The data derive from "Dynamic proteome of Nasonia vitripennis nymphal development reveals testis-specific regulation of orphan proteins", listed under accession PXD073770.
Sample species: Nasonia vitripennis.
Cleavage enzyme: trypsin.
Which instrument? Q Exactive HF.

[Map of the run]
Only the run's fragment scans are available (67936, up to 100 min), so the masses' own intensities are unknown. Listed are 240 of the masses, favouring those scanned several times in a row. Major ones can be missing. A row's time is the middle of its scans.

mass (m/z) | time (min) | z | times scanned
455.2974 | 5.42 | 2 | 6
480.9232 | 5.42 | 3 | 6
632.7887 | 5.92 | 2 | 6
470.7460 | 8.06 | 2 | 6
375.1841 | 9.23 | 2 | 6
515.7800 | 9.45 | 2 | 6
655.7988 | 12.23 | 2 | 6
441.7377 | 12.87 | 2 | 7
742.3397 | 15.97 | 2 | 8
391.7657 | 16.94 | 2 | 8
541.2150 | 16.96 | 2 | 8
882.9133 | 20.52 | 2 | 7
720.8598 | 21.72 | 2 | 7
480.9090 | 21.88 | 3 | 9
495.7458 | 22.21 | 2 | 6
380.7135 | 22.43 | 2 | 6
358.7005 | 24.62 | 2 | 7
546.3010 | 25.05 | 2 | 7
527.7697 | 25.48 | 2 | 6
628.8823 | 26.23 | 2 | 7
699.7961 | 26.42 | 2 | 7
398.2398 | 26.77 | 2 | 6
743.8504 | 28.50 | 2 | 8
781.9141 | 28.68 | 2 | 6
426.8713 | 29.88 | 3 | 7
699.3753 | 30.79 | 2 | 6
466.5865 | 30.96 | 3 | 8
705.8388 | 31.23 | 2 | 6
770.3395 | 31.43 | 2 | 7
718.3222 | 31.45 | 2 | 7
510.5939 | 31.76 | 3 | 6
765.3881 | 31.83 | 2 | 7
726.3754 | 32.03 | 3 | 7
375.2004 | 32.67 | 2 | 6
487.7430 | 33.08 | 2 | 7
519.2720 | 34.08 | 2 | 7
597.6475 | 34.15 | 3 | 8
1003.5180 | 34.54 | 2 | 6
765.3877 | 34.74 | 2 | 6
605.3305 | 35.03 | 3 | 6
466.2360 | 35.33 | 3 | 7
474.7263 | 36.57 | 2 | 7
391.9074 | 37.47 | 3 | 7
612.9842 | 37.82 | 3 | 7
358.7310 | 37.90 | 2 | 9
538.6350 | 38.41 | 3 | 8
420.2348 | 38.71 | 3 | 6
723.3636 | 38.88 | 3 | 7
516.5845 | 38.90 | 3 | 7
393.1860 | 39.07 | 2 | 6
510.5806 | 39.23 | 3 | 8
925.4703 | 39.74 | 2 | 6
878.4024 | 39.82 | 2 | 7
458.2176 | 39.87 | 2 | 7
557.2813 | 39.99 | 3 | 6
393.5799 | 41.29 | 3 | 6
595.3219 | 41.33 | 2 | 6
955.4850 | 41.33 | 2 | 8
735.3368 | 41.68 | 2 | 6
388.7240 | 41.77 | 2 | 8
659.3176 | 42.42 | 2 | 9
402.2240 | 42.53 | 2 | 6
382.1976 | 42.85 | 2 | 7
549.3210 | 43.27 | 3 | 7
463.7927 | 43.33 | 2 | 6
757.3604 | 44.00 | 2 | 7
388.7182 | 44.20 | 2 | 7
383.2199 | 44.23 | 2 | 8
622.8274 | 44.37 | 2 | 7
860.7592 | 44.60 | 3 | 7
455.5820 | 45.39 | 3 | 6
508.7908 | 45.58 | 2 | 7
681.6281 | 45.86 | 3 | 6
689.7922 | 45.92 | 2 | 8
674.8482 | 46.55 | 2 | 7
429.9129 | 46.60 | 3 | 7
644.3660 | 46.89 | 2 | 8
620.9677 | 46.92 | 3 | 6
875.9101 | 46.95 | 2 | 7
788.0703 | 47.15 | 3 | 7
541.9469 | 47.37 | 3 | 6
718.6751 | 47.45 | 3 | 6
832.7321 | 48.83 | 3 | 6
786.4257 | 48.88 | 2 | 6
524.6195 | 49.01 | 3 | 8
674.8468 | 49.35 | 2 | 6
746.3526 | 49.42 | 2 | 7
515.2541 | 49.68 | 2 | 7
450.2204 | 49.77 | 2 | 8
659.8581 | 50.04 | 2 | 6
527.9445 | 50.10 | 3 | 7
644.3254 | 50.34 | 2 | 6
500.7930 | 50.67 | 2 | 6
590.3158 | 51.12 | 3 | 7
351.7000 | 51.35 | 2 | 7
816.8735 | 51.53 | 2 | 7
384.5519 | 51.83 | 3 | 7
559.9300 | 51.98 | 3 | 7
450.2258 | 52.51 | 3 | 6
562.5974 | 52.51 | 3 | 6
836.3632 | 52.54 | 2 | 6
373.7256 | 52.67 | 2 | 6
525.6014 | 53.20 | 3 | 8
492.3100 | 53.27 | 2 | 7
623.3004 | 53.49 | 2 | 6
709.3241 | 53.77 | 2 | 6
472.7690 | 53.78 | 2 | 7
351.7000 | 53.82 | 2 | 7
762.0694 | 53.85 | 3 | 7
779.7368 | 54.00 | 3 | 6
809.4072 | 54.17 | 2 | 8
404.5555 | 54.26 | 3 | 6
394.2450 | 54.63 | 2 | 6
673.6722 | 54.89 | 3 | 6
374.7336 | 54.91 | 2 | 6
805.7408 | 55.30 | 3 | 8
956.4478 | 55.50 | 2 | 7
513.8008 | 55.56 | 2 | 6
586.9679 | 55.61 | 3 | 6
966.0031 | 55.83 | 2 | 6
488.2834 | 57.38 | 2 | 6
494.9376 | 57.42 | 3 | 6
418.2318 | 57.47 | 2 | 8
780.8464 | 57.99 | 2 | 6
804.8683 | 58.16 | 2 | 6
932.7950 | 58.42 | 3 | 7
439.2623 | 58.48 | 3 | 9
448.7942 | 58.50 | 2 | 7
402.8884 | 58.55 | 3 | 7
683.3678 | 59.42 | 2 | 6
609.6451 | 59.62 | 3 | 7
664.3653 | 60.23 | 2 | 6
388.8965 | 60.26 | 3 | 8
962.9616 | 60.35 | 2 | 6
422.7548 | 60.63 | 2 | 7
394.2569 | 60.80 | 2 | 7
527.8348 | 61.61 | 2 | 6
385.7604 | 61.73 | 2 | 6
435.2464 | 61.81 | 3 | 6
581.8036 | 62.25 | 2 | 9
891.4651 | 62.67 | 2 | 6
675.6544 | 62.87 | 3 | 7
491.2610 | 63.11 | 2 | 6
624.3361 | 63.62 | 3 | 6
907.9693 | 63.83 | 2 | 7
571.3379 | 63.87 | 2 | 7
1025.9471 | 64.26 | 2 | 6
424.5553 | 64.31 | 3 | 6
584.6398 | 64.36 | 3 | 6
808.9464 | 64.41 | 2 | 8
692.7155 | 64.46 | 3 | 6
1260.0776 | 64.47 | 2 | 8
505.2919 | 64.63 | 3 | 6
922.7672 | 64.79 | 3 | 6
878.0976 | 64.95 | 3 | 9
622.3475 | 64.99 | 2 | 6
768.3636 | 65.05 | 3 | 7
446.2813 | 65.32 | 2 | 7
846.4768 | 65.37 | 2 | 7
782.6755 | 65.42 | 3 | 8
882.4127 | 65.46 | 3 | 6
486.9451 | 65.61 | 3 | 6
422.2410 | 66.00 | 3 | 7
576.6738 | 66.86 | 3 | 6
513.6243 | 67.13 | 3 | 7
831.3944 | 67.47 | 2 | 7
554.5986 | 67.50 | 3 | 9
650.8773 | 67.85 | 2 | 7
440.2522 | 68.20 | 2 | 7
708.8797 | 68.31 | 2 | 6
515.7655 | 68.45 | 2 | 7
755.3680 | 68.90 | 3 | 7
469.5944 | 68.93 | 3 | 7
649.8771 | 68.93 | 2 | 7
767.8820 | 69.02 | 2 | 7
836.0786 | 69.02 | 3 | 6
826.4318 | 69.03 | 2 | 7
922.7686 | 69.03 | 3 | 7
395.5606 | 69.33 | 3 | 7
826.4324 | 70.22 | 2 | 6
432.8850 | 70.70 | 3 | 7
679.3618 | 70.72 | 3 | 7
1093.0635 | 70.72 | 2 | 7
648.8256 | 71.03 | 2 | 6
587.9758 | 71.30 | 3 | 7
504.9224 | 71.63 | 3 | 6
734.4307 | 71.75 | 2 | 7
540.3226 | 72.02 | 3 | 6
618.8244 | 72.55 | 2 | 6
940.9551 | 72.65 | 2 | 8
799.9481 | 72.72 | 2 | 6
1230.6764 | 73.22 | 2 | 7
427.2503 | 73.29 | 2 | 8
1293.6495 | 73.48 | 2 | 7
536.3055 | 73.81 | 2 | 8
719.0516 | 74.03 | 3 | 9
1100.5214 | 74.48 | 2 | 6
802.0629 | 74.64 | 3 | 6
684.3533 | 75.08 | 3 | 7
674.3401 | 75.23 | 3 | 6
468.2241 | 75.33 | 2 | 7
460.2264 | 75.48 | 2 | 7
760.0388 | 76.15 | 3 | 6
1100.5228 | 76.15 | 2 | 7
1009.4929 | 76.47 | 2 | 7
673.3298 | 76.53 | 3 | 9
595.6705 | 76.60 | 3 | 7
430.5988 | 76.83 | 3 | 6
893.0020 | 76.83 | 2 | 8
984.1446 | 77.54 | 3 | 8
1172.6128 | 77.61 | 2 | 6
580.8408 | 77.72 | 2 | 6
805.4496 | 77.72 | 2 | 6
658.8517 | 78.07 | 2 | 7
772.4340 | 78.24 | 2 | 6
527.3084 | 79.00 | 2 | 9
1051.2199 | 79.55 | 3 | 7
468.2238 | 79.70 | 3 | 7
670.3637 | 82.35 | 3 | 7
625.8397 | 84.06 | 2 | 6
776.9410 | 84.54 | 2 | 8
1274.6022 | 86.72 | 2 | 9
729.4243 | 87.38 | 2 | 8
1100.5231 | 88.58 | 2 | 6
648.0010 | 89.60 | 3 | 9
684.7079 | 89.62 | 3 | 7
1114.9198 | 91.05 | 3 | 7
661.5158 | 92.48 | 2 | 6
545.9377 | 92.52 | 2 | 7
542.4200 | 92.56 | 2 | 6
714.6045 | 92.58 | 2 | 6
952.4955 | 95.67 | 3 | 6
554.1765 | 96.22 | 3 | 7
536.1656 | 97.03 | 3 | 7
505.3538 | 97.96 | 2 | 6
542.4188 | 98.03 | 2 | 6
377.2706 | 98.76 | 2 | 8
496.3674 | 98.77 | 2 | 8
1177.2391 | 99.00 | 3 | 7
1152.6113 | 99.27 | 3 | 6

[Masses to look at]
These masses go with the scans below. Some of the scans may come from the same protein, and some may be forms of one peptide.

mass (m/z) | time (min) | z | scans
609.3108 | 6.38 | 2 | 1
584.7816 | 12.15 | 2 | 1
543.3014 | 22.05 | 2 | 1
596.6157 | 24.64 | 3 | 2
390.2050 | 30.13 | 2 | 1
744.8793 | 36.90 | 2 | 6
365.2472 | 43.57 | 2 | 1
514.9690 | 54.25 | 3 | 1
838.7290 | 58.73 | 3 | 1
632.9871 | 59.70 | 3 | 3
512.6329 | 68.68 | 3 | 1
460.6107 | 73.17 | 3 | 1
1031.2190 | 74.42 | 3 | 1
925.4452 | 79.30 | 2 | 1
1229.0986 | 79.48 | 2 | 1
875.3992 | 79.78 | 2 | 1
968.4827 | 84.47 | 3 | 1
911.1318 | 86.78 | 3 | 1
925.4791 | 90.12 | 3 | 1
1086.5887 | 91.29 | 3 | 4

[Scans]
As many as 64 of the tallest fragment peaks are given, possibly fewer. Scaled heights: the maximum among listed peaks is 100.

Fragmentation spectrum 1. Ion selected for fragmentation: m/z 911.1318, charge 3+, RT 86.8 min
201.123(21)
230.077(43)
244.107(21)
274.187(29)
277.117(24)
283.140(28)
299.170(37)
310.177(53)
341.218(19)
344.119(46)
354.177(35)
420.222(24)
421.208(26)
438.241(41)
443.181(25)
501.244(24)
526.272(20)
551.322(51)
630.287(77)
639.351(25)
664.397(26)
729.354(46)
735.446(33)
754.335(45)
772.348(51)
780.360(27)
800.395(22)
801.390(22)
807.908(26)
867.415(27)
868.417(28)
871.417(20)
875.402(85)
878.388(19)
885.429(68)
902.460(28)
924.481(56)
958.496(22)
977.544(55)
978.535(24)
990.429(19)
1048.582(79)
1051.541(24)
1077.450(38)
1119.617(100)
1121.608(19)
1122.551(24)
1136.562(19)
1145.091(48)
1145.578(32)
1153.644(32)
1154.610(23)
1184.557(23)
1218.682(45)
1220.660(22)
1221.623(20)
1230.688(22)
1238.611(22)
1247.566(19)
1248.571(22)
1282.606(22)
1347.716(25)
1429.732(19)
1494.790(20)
Matched peaks:
  274.187 y2
  526.272 y4
  639.351 y5
  1153.644 y11
  1429.732 y13
  958.496 y18++
  1051.541 y20++
  230.077 b2
  344.119 b3
  443.181 b4
Candidates:
- DNNVWSVLSGQTFEGASSIVLHDVR picked at isotope +1 | 90%
From: MAP kinase-activating death domain protein (A0A7M7ISV6)

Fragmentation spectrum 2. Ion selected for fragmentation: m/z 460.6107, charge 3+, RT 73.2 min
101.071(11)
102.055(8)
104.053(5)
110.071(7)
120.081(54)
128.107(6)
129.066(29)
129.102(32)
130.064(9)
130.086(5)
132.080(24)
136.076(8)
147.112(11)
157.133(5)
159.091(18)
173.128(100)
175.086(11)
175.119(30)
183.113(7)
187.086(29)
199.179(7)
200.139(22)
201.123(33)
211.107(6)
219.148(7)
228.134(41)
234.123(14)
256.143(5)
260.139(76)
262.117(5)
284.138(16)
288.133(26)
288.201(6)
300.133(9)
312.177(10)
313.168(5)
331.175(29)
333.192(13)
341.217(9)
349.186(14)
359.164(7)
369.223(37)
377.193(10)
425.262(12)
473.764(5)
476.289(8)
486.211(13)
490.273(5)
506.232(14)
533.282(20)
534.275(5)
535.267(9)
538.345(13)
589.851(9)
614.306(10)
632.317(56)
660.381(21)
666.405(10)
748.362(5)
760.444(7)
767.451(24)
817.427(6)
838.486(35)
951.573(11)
Matched peaks:
  175.119 y1
  312.177 y2
  425.262 y3
  538.345 y4
  666.405 y5
  767.451 y6
  838.486 y7
  951.573 y8
  476.289 y8++
  589.851 y10++
  201.123 b2
  183.113 b2-H2O
  173.128 a2
  341.217 internal-LNI
  101.071 immonium Q
  110.071 immonium H
Candidates:
- TVLNIATQLLHR picked at isotope +1 | 99%
From: non-specific serine/threonine protein kinase (A0A7M7ISR3)

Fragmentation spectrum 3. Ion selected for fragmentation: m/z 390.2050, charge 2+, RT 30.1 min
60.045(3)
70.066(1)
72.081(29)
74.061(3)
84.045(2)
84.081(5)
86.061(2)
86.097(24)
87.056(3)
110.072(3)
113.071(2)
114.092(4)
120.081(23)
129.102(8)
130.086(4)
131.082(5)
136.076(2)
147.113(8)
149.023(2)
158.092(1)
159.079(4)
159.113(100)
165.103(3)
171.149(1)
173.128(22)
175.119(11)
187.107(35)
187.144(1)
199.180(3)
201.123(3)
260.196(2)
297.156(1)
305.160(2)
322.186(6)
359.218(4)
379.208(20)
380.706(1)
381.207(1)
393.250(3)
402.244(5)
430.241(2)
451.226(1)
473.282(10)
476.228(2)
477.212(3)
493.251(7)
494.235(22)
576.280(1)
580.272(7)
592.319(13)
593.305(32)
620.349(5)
Matched peaks: no ion series assigned
Candidates: unknown

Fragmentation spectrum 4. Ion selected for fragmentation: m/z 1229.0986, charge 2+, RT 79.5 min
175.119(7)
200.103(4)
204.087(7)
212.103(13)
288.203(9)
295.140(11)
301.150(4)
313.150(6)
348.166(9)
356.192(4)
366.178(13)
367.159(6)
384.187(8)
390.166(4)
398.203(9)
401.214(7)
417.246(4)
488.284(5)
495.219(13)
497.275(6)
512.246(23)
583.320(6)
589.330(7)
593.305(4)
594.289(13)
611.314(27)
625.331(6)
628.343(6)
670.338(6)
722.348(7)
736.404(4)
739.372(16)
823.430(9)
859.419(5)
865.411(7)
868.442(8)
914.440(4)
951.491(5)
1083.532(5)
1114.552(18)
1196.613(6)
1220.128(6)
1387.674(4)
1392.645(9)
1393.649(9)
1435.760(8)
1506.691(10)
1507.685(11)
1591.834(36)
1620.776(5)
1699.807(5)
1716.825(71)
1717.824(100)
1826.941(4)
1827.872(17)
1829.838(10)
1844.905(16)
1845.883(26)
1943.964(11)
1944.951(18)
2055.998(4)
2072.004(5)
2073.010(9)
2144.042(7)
Matched peaks: no ion series assigned
Candidates: no confident match
A peptide near this m/z would explain some peaks: M(ox)LEFTNIPGLQISQPTPHGFGR (2+), giving y1 175.119, b3 390.166, y6 670.338, b7 865.411, y8 868.442, y10 1083.532, y11 1196.613, y15 1591.834

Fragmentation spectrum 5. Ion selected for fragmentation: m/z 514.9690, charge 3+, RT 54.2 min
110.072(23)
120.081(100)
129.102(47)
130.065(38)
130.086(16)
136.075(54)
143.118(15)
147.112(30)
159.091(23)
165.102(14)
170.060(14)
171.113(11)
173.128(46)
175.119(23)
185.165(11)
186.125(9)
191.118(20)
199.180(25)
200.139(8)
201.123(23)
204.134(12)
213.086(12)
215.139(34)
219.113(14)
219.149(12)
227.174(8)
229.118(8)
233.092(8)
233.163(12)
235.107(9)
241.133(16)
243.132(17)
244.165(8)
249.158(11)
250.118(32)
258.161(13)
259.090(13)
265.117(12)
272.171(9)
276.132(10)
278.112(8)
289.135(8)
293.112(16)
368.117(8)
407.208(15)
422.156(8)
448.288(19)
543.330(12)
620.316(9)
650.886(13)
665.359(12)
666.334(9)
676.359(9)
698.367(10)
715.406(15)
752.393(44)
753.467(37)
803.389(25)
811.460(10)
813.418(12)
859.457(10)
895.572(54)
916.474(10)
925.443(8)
Matched peaks:
  147.112 y1
  895.572 y8
  448.288 y8++
  650.886 y11++
  715.406 y12++
  243.132 b2
  129.102 y1-H2O
  130.086 y1-NH3
  215.139 a2
  422.156 internal-EEY
  136.075 immonium Y
Candidates:
- IEEYIPARPLLTK | 90%
From: Choline/ethanolamine kinase (100119940, A0A7M7HAZ4)

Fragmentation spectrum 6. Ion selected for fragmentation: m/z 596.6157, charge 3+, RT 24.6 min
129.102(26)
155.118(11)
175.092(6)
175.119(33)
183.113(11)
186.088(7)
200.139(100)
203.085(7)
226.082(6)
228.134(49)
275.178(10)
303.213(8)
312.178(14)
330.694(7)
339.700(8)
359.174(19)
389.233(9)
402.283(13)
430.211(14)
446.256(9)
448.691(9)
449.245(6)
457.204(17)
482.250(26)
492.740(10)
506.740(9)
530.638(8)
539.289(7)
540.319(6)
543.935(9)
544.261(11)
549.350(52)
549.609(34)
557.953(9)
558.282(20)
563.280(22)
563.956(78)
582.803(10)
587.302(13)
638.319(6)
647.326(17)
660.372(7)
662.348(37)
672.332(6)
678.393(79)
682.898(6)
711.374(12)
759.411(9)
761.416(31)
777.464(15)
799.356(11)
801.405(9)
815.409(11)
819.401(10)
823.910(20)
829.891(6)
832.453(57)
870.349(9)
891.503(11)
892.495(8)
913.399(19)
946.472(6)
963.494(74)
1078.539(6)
Matched peaks: no ion series assigned
Candidates: unknown
A peptide near this m/z would explain some peaks: NIMAVVNHHR (2+), giving y1 175.119, b2 228.134, y2 312.178, b3 359.174, b4 430.211, y4 563.280, y5 662.348, y6 761.416, y7 832.453, y8 963.494

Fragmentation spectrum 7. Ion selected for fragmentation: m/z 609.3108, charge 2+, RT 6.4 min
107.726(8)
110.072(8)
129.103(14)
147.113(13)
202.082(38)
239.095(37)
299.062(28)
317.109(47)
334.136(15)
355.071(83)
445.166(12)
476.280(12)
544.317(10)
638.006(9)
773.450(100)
Matched peaks:
  147.113 y1
  476.280 y4
  773.450 y7
  202.082 b2
  317.109 b3
  445.166 b4
  129.103 y1-H2O
Candidates:
- SNDQPTVSNKK | 99%
From: V-SNARE coiled-coil homology domain-containing protein (100119212, A0A7M7HDV2)

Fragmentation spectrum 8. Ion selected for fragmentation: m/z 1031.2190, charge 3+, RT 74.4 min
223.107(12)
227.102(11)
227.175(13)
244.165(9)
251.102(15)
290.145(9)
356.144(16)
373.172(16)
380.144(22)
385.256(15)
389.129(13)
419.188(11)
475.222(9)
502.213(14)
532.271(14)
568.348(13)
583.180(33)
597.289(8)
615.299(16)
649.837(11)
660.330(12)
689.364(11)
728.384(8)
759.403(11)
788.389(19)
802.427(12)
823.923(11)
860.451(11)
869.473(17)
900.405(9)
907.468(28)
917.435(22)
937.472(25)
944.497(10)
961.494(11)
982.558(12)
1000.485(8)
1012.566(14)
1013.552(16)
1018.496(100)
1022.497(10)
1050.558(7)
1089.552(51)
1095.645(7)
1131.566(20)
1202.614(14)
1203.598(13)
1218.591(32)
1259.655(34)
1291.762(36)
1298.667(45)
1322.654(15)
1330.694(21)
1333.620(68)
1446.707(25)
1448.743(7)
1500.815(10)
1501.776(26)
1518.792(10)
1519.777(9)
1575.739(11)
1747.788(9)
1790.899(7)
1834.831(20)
Matched peaks:
  385.256 y3
  759.403 y7
  860.451 y8
  961.494 y9
  1018.496 y10
  1089.552 y11
  1202.614 y12
  1259.655 y13
  1330.694 y14
  1500.815 y16
  1050.558 b10
  1322.654 b14
  1518.792 b16
  823.923 b18++
  944.497 b21++
  1218.591 b13-NH3
  1501.776 b16-NH3
  907.468 b20-NH3++
  356.144 internal-EPE
Candidates:
- KLPEPEEGVAGGASPVAGLAGIAGTTSTGEPLR picked at isotope +2 | 90%
From: Rho guanine nucleotide exchange factor 12 (A0A7M7QIV5)

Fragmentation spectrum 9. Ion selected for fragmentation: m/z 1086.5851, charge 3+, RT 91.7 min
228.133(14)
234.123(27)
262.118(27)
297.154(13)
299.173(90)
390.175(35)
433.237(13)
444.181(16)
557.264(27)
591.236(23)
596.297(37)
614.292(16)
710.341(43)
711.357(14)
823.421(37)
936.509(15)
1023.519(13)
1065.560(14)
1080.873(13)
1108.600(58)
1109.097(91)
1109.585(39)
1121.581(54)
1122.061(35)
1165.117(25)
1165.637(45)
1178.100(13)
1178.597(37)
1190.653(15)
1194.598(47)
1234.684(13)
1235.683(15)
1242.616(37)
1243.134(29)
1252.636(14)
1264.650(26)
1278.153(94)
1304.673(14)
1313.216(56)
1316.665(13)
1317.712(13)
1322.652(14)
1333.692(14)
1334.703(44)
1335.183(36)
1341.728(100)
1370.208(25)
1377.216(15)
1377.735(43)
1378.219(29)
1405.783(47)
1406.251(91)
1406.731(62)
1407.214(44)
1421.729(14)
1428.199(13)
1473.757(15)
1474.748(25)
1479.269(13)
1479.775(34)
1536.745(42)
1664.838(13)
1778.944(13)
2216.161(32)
Matched peaks: no ion series assigned
Candidates: none found
A peptide near this m/z would explain some peaks: AINFGAGPAQLPLEVLKDVQEELLNYANTK (3+), giving b3 299.173, y4 433.237, y8 936.509, y9 1065.560, y10 1194.598, y11 1322.652, y12 1421.729, y13 1536.745

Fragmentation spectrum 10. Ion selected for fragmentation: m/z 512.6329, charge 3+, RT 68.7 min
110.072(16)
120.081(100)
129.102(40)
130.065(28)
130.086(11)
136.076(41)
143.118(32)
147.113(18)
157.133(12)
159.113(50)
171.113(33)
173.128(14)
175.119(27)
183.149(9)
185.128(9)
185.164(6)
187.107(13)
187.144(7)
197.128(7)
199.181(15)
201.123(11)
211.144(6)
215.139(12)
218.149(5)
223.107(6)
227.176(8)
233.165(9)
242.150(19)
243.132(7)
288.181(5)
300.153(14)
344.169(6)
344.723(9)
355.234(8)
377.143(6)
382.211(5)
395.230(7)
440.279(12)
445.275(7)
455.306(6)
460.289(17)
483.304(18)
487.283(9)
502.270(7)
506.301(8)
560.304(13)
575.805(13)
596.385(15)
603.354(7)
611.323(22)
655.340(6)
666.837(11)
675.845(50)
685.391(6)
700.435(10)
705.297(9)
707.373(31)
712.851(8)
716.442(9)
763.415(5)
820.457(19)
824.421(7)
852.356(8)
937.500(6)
Matched peaks:
  147.113 y1
  218.149 y2
  445.275 y4
  560.304 y5
  707.373 y6
  820.457 y7
  215.139 b2
  506.301 b4
  603.354 b5
  716.442 b6
  129.102 y1-H2O
  130.086 y1-NH3
  201.123 y2-NH3
  197.128 b2-H2O
  187.144 a2
  377.143 internal-FDN
  120.081 immonium F
  136.076 immonium Y
Candidates:
- LTKYPLLFDNLAK | 99%
From: Rho guanine nucleotide exchange factor 12 (A0A7M7QIV5)

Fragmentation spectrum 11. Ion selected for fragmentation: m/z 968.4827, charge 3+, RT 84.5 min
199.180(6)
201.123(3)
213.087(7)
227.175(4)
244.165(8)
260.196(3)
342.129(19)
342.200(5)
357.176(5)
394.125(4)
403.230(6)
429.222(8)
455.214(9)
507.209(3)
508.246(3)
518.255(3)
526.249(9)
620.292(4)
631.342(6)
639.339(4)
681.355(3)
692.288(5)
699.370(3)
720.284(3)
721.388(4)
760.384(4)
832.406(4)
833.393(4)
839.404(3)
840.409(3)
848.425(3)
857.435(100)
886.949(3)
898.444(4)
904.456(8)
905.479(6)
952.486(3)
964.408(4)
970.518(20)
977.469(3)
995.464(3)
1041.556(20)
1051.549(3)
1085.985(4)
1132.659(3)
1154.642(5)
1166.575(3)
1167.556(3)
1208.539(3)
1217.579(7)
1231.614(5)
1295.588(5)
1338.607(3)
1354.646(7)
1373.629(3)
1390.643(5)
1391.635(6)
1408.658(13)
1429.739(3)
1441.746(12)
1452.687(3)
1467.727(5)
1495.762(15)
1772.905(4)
Matched peaks:
  403.230 y3
  518.255 y4
  631.342 y5
  760.384 y6
  857.435 y7
  429.222 y7++
  970.518 y8
  1041.556 y9
  1154.642 y10
  1495.762 y13
  201.123 b2
  832.406 b8
  995.464 b9
  1408.658 b13
  840.409 y7-NH3
  699.370 b7-H2O
  1390.643 b13-H2O
  1391.635 b13-NH3
  213.087 internal-PD
  342.129 internal-PDE
  455.214 internal-LPDE
  526.249 internal-PDELA
  639.339 internal-PDELAI
Candidates:
- LSQTSSIDYADNLPDELAIPEIDVER | 90%
From: Calcium-transporting ATPase (A0A7M7PXU1)

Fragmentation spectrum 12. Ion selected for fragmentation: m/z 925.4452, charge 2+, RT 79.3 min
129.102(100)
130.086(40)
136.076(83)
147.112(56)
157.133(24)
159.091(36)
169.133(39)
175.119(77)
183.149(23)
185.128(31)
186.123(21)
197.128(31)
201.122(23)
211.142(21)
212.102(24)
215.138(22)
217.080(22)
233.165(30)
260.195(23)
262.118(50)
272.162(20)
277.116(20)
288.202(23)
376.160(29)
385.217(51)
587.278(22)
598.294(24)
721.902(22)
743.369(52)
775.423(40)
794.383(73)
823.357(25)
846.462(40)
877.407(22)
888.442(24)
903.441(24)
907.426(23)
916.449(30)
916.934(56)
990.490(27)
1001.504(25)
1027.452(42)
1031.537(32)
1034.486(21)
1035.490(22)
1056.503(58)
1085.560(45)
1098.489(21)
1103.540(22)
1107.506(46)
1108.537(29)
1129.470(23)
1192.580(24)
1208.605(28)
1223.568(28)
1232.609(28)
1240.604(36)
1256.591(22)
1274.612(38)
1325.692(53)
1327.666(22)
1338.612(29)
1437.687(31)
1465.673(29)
Matched peaks:
  175.119 y1
  288.202 y2
  743.369 y5
  1056.503 y8
  1465.673 y11
  385.217 b3
  794.383 b6
  1107.506 b9
  877.407 b7-H2O
  916.934 precursor-NH3++
  136.076 immonium Y
Candidates:
- RLDFFDTPDYEYLR | 90%
From: non-specific serine/threonine protein kinase (A0A7M7ISR3)

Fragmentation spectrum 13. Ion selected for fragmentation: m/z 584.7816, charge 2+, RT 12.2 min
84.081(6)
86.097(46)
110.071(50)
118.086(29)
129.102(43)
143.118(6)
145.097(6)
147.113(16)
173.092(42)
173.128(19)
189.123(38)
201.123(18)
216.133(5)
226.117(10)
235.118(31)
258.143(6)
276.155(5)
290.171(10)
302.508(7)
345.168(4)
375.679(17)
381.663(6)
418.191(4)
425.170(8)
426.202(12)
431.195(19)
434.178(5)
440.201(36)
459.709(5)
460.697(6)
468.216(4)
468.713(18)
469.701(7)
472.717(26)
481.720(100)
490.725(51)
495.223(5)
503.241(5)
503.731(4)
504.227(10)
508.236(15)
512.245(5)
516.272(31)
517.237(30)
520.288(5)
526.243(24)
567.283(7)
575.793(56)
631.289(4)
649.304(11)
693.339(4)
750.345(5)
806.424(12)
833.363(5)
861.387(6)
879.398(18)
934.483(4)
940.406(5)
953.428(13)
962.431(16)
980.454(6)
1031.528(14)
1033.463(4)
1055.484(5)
Matched peaks:
  118.086 y1
  189.123 y2
  290.171 y3
  1055.484 y10
  201.123 b2
  512.245 b5
  649.304 b6
  750.345 b7
  375.679 b7++
  879.398 b8
  440.201 b8++
  490.725 b9++
  526.243 b10++
  631.289 b6-H2O
  861.387 b8-H2O
  431.195 b8-H2O++
  962.431 b9-H2O
  481.720 b9-H2O++
  1033.463 b10-H2O
  517.237 b10-H2O++
  173.128 a2
  145.097 internal-TA-CO
  173.092 internal-TA
  86.097 immonium L/I
  110.071 immonium H
Candidates:
- LSSHSHTETAV | 99%
From: Calcium-transporting ATPase (A0A7M7PXU1)

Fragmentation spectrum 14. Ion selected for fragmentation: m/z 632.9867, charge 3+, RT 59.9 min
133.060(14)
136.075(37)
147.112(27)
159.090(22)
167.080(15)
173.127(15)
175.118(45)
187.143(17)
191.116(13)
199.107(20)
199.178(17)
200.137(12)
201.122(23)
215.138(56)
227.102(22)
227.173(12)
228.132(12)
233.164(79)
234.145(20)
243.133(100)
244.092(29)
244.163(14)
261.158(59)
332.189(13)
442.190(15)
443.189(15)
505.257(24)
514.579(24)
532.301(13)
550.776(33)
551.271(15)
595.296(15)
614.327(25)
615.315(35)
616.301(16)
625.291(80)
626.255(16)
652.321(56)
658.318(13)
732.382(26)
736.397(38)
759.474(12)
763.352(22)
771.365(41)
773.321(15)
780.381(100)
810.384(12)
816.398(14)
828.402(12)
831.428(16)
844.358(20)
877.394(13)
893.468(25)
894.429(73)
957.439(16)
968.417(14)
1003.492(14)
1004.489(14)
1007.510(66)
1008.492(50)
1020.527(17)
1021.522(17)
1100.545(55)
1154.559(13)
Matched peaks: no ion series assigned
Candidates: unassigned

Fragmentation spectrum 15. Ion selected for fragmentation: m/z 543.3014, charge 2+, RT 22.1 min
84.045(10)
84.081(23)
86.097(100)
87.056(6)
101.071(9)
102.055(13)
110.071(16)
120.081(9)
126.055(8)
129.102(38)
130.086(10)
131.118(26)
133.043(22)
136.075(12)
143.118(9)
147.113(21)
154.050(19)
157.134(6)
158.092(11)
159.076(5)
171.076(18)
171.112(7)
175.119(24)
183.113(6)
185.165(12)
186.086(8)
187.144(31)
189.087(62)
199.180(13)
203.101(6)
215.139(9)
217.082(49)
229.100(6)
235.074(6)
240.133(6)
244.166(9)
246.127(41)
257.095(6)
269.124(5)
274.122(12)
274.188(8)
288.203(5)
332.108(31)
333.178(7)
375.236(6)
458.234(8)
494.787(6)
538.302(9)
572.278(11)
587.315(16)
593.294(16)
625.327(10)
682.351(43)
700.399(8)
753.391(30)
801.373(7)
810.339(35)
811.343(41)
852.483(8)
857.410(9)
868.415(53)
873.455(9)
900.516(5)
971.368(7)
Matched peaks:
  147.113 y1
  587.315 y5
  700.399 y6
  900.516 y8
  186.086 b2
  129.102 y1-H2O
  130.086 y1-NH3
  269.124 b3-H2O
  87.056 a1
  158.092 a2
  84.045 immonium Q-NH3
  84.081 immonium K-NH3
  86.097 immonium L/I
  101.071 immonium Q
Candidates:
- NATVLPQSQK | 90%
From: MAP kinase-activating death domain protein (A0A7M7ISV6)
Probably co-isolated: SEDAGSYTVR (2+), giving y1 175.119, b2 217.082, y2 274.188, b3 332.108, y3 375.236, y4 538.302, y5 625.327, y6 682.351, y7 753.391, y8 868.415

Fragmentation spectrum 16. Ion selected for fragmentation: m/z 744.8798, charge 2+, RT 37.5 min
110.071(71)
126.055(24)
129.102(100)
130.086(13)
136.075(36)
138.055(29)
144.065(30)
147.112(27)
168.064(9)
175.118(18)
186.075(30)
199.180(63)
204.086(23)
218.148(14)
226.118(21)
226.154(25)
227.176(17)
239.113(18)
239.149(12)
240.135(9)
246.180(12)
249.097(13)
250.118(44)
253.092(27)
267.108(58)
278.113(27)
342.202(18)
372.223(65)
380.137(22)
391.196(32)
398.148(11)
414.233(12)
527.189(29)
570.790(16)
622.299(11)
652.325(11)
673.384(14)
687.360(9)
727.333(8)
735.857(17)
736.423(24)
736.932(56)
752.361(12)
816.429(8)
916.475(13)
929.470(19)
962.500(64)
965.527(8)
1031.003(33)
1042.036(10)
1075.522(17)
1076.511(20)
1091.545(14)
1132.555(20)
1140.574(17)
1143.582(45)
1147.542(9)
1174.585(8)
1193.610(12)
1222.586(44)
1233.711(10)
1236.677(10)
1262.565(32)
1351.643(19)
Matched peaks:
  147.112 y1
  372.223 y3
  673.384 y6
  916.475 y8
  1076.511 y9
  1147.542 y10
  1262.565 y11
  227.176 b2
  342.202 b3
  129.102 y1-H2O
  130.086 y1-NH3
  199.180 a2
  735.857 precursor-H2O++
Candidates:
- LIDAC(cam)NESTLPQK | 90%
From: MAP kinase-activating death domain protein (A0A7M7ISV6)

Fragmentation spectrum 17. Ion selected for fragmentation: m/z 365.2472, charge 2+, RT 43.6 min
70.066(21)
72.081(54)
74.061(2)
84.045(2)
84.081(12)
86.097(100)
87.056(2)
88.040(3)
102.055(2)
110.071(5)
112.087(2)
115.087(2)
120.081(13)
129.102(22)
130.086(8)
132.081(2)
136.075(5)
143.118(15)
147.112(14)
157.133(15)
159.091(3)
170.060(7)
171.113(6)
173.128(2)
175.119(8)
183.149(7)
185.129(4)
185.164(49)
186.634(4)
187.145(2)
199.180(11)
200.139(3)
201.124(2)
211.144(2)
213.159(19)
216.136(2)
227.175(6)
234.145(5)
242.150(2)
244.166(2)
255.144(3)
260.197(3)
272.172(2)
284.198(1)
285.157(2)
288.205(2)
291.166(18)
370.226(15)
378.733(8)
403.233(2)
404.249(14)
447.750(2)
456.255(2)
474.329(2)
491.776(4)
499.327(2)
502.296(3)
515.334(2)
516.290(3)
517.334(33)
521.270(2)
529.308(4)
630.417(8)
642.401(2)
Matched peaks:
  147.112 y1
  234.145 y2
  291.166 y3
  404.249 y4
  517.334 y5
  630.417 y6
  213.159 b2
  129.102 y1-H2O
  130.086 y1-NH3
  216.136 y2-H2O
  499.327 y5-H2O
  185.164 a2
  143.118 internal-LG-CO
  171.113 internal-LG
  199.180 internal-LL-CO
  227.175 internal-LL
  284.198 internal-LLG
  72.081 immonium V
  84.081 immonium K-NH3
  86.097 immonium L/I
Candidates:
- VLLLGSK | 99%
From: Large ribosomal subunit protein bL21m (A0A7M7R3N1)

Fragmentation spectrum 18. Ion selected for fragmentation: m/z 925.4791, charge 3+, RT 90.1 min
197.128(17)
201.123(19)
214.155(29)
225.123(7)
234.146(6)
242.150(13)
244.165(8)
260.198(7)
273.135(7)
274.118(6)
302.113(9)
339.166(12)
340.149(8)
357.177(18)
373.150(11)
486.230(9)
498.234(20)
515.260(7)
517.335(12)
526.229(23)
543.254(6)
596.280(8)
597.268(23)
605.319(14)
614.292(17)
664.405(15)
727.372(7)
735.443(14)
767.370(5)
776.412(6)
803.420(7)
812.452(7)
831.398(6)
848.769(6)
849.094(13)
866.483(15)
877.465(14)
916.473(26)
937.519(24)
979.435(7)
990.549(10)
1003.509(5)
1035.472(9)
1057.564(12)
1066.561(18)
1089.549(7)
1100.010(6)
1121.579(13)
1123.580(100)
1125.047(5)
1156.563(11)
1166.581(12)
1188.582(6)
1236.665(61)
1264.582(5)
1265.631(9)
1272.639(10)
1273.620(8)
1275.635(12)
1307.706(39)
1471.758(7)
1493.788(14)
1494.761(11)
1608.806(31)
Matched peaks:
  260.198 y2
  1089.549 y11
  1275.635 y12
  1471.758 y14
  831.398 b7
  727.372 y14-H2O++
Candidates:
- WFAPSLEPINFPVWDNGSSLANALK picked at isotope +1 | 40%
- WFAPSLEPIN(deam)FPVWDNGSSLANALK | 15%
- other | 45%
The 1 Da shift has two readings: isotope or deamidation.
From: MAP kinase-activating death domain protein (A0A7M7ISV6), if the peptide is right

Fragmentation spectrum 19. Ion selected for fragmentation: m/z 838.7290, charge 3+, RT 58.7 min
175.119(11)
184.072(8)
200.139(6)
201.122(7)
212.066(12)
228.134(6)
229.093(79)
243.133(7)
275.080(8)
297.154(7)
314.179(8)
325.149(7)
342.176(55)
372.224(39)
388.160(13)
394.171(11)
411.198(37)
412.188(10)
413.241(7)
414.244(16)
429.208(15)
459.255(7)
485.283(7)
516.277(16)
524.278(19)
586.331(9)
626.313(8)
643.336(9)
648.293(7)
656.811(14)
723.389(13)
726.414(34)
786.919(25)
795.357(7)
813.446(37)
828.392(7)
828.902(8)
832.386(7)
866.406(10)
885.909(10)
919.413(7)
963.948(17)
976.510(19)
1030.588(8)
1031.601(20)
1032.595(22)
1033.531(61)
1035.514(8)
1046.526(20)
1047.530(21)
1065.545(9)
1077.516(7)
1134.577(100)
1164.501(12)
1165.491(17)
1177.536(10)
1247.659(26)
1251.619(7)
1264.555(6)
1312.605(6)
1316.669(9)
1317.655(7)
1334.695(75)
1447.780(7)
Matched peaks:
  175.119 y1
  414.244 y4
  485.283 y5
  586.331 y6
  723.389 y7
  1065.545 y10
  1251.619 y11
  626.313 y11++
  828.392 y15++
  885.909 y16++
  963.948 y18++
  1077.516 y21++
  201.122 b2
  1047.530 y10-H2O
  524.278 y10-H2O++
Candidates:
- LSC(cam)GGIGVDSDTTWNDIHTAPAAR | 90%
From: Histone deacetylase (A0A7M7QJ54)
Probably co-isolated: NNISITGYSPIGSPGAK (2+), giving b2 229.093, b3 342.176, y4 372.224, b4 429.208, y5 459.255, y6 516.277, y8 726.414, y9 813.446, y10 976.510, y11 1033.531, y12 1134.577, y13 1247.659, y14 1334.695, y15 1447.780

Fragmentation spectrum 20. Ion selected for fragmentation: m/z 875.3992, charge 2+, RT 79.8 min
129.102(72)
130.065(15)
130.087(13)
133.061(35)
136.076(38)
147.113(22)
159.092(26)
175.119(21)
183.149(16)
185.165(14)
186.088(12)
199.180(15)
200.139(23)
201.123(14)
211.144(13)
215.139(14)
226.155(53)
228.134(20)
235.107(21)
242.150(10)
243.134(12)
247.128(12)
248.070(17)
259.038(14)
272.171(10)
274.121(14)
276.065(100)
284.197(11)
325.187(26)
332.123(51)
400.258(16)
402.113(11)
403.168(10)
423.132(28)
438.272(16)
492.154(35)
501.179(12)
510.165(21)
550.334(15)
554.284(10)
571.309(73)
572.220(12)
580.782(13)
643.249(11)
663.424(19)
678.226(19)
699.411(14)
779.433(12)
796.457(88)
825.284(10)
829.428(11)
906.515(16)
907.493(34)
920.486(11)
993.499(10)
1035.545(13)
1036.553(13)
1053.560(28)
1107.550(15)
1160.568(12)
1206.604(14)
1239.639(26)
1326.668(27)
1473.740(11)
Matched peaks: no ion series assigned
Candidates: none found

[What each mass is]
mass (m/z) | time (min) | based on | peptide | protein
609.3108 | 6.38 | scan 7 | SNDQPTVSNKK | V-SNARE coiled-coil homology domain-containing protein (A0A7M7HDV2)
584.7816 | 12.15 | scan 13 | LSSHSHTETAV | Calcium-transporting ATPase (A0A7M7PXU1)
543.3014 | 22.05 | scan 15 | NATVLPQSQK | MAP kinase-activating death domain protein (A0A7M7ISV6)
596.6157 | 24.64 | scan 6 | not assigned | -
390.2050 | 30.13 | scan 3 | not assigned | -
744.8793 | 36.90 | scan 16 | LIDAC(cam)NESTLPQK | MAP kinase-activating death domain protein (A0A7M7ISV6)
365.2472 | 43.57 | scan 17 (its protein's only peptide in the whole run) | VLLLGSK | Large ribosomal subunit protein bL21m (A0A7M7R3N1) (rests on one peptide)
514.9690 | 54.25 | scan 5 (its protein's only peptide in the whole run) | IEEYIPARPLLTK | Choline/ethanolamine kinase (A0A7M7HAZ4) (rests on one peptide)
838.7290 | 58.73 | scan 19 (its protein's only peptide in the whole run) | LSC(cam)GGIGVDSDTTWNDIHTAPAAR | Histone deacetylase (A0A7M7QJ54) (rests on one peptide)
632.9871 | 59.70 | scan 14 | not assigned | -
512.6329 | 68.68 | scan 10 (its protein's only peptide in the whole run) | LTKYPLLFDNLAK | Rho guanine nucleotide exchange factor 12 (A0A7M7QIV5) (rests on one peptide)
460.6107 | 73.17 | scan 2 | TVLNIATQLLHR picked at isotope +1 | non-specific serine/threonine protein kinase (A0A7M7ISR3)
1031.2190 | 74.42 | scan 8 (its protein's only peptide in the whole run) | KLPEPEEGVAGGASPVAGLAGIAGTTSTGEPLR picked at isotope +2 | Rho guanine nucleotide exchange factor 12 (A0A7M7QIV5) (rests on one peptide)
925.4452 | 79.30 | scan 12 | RLDFFDTPDYEYLR | non-specific serine/threonine protein kinase (A0A7M7ISR3)
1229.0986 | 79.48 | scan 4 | not assigned | -
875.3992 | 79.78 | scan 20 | not assigned | -
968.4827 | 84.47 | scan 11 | LSQTSSIDYADNLPDELAIPEIDVER | Calcium-transporting ATPase (A0A7M7PXU1)
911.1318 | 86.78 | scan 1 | DNNVWSVLSGQTFEGASSIVLHDVR picked at isotope +1 | MAP kinase-activating death domain protein (A0A7M7ISV6)
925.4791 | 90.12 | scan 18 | WFAPSLEPINFPVWDNGSSLANALK picked at isotope +1 (only a guess) | MAP kinase-activating death domain protein (A0A7M7ISV6), if the peptide is right
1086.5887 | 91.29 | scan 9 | not assigned | -

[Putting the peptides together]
- Scans 1, 15 and 16: 3 peptides of MAP kinase-activating death domain protein (A0A7M7ISV6). These scans cover residues 243-255, 264-288 and 1179-1188 of its 1943 residues. Scan 18 may belong here too.
- Scans 2 and 12: 2 peptides of non-specific serine/threonine protein kinase (A0A7M7ISR3). These scans cover residues 160-171 and 315-328 of its 550 residues.
- Scans 8 and 10: 2 peptides of Rho guanine nucleotide exchange factor 12 (A0A7M7QIV5). These scans cover residues 1107-1119 and 1430-1462 of its 1735 residues.
- Scans 11 and 13: 2 peptides of Calcium-transporting ATPase (A0A7M7PXU1). These scans cover residues 1160-1196 of its 1196 residues.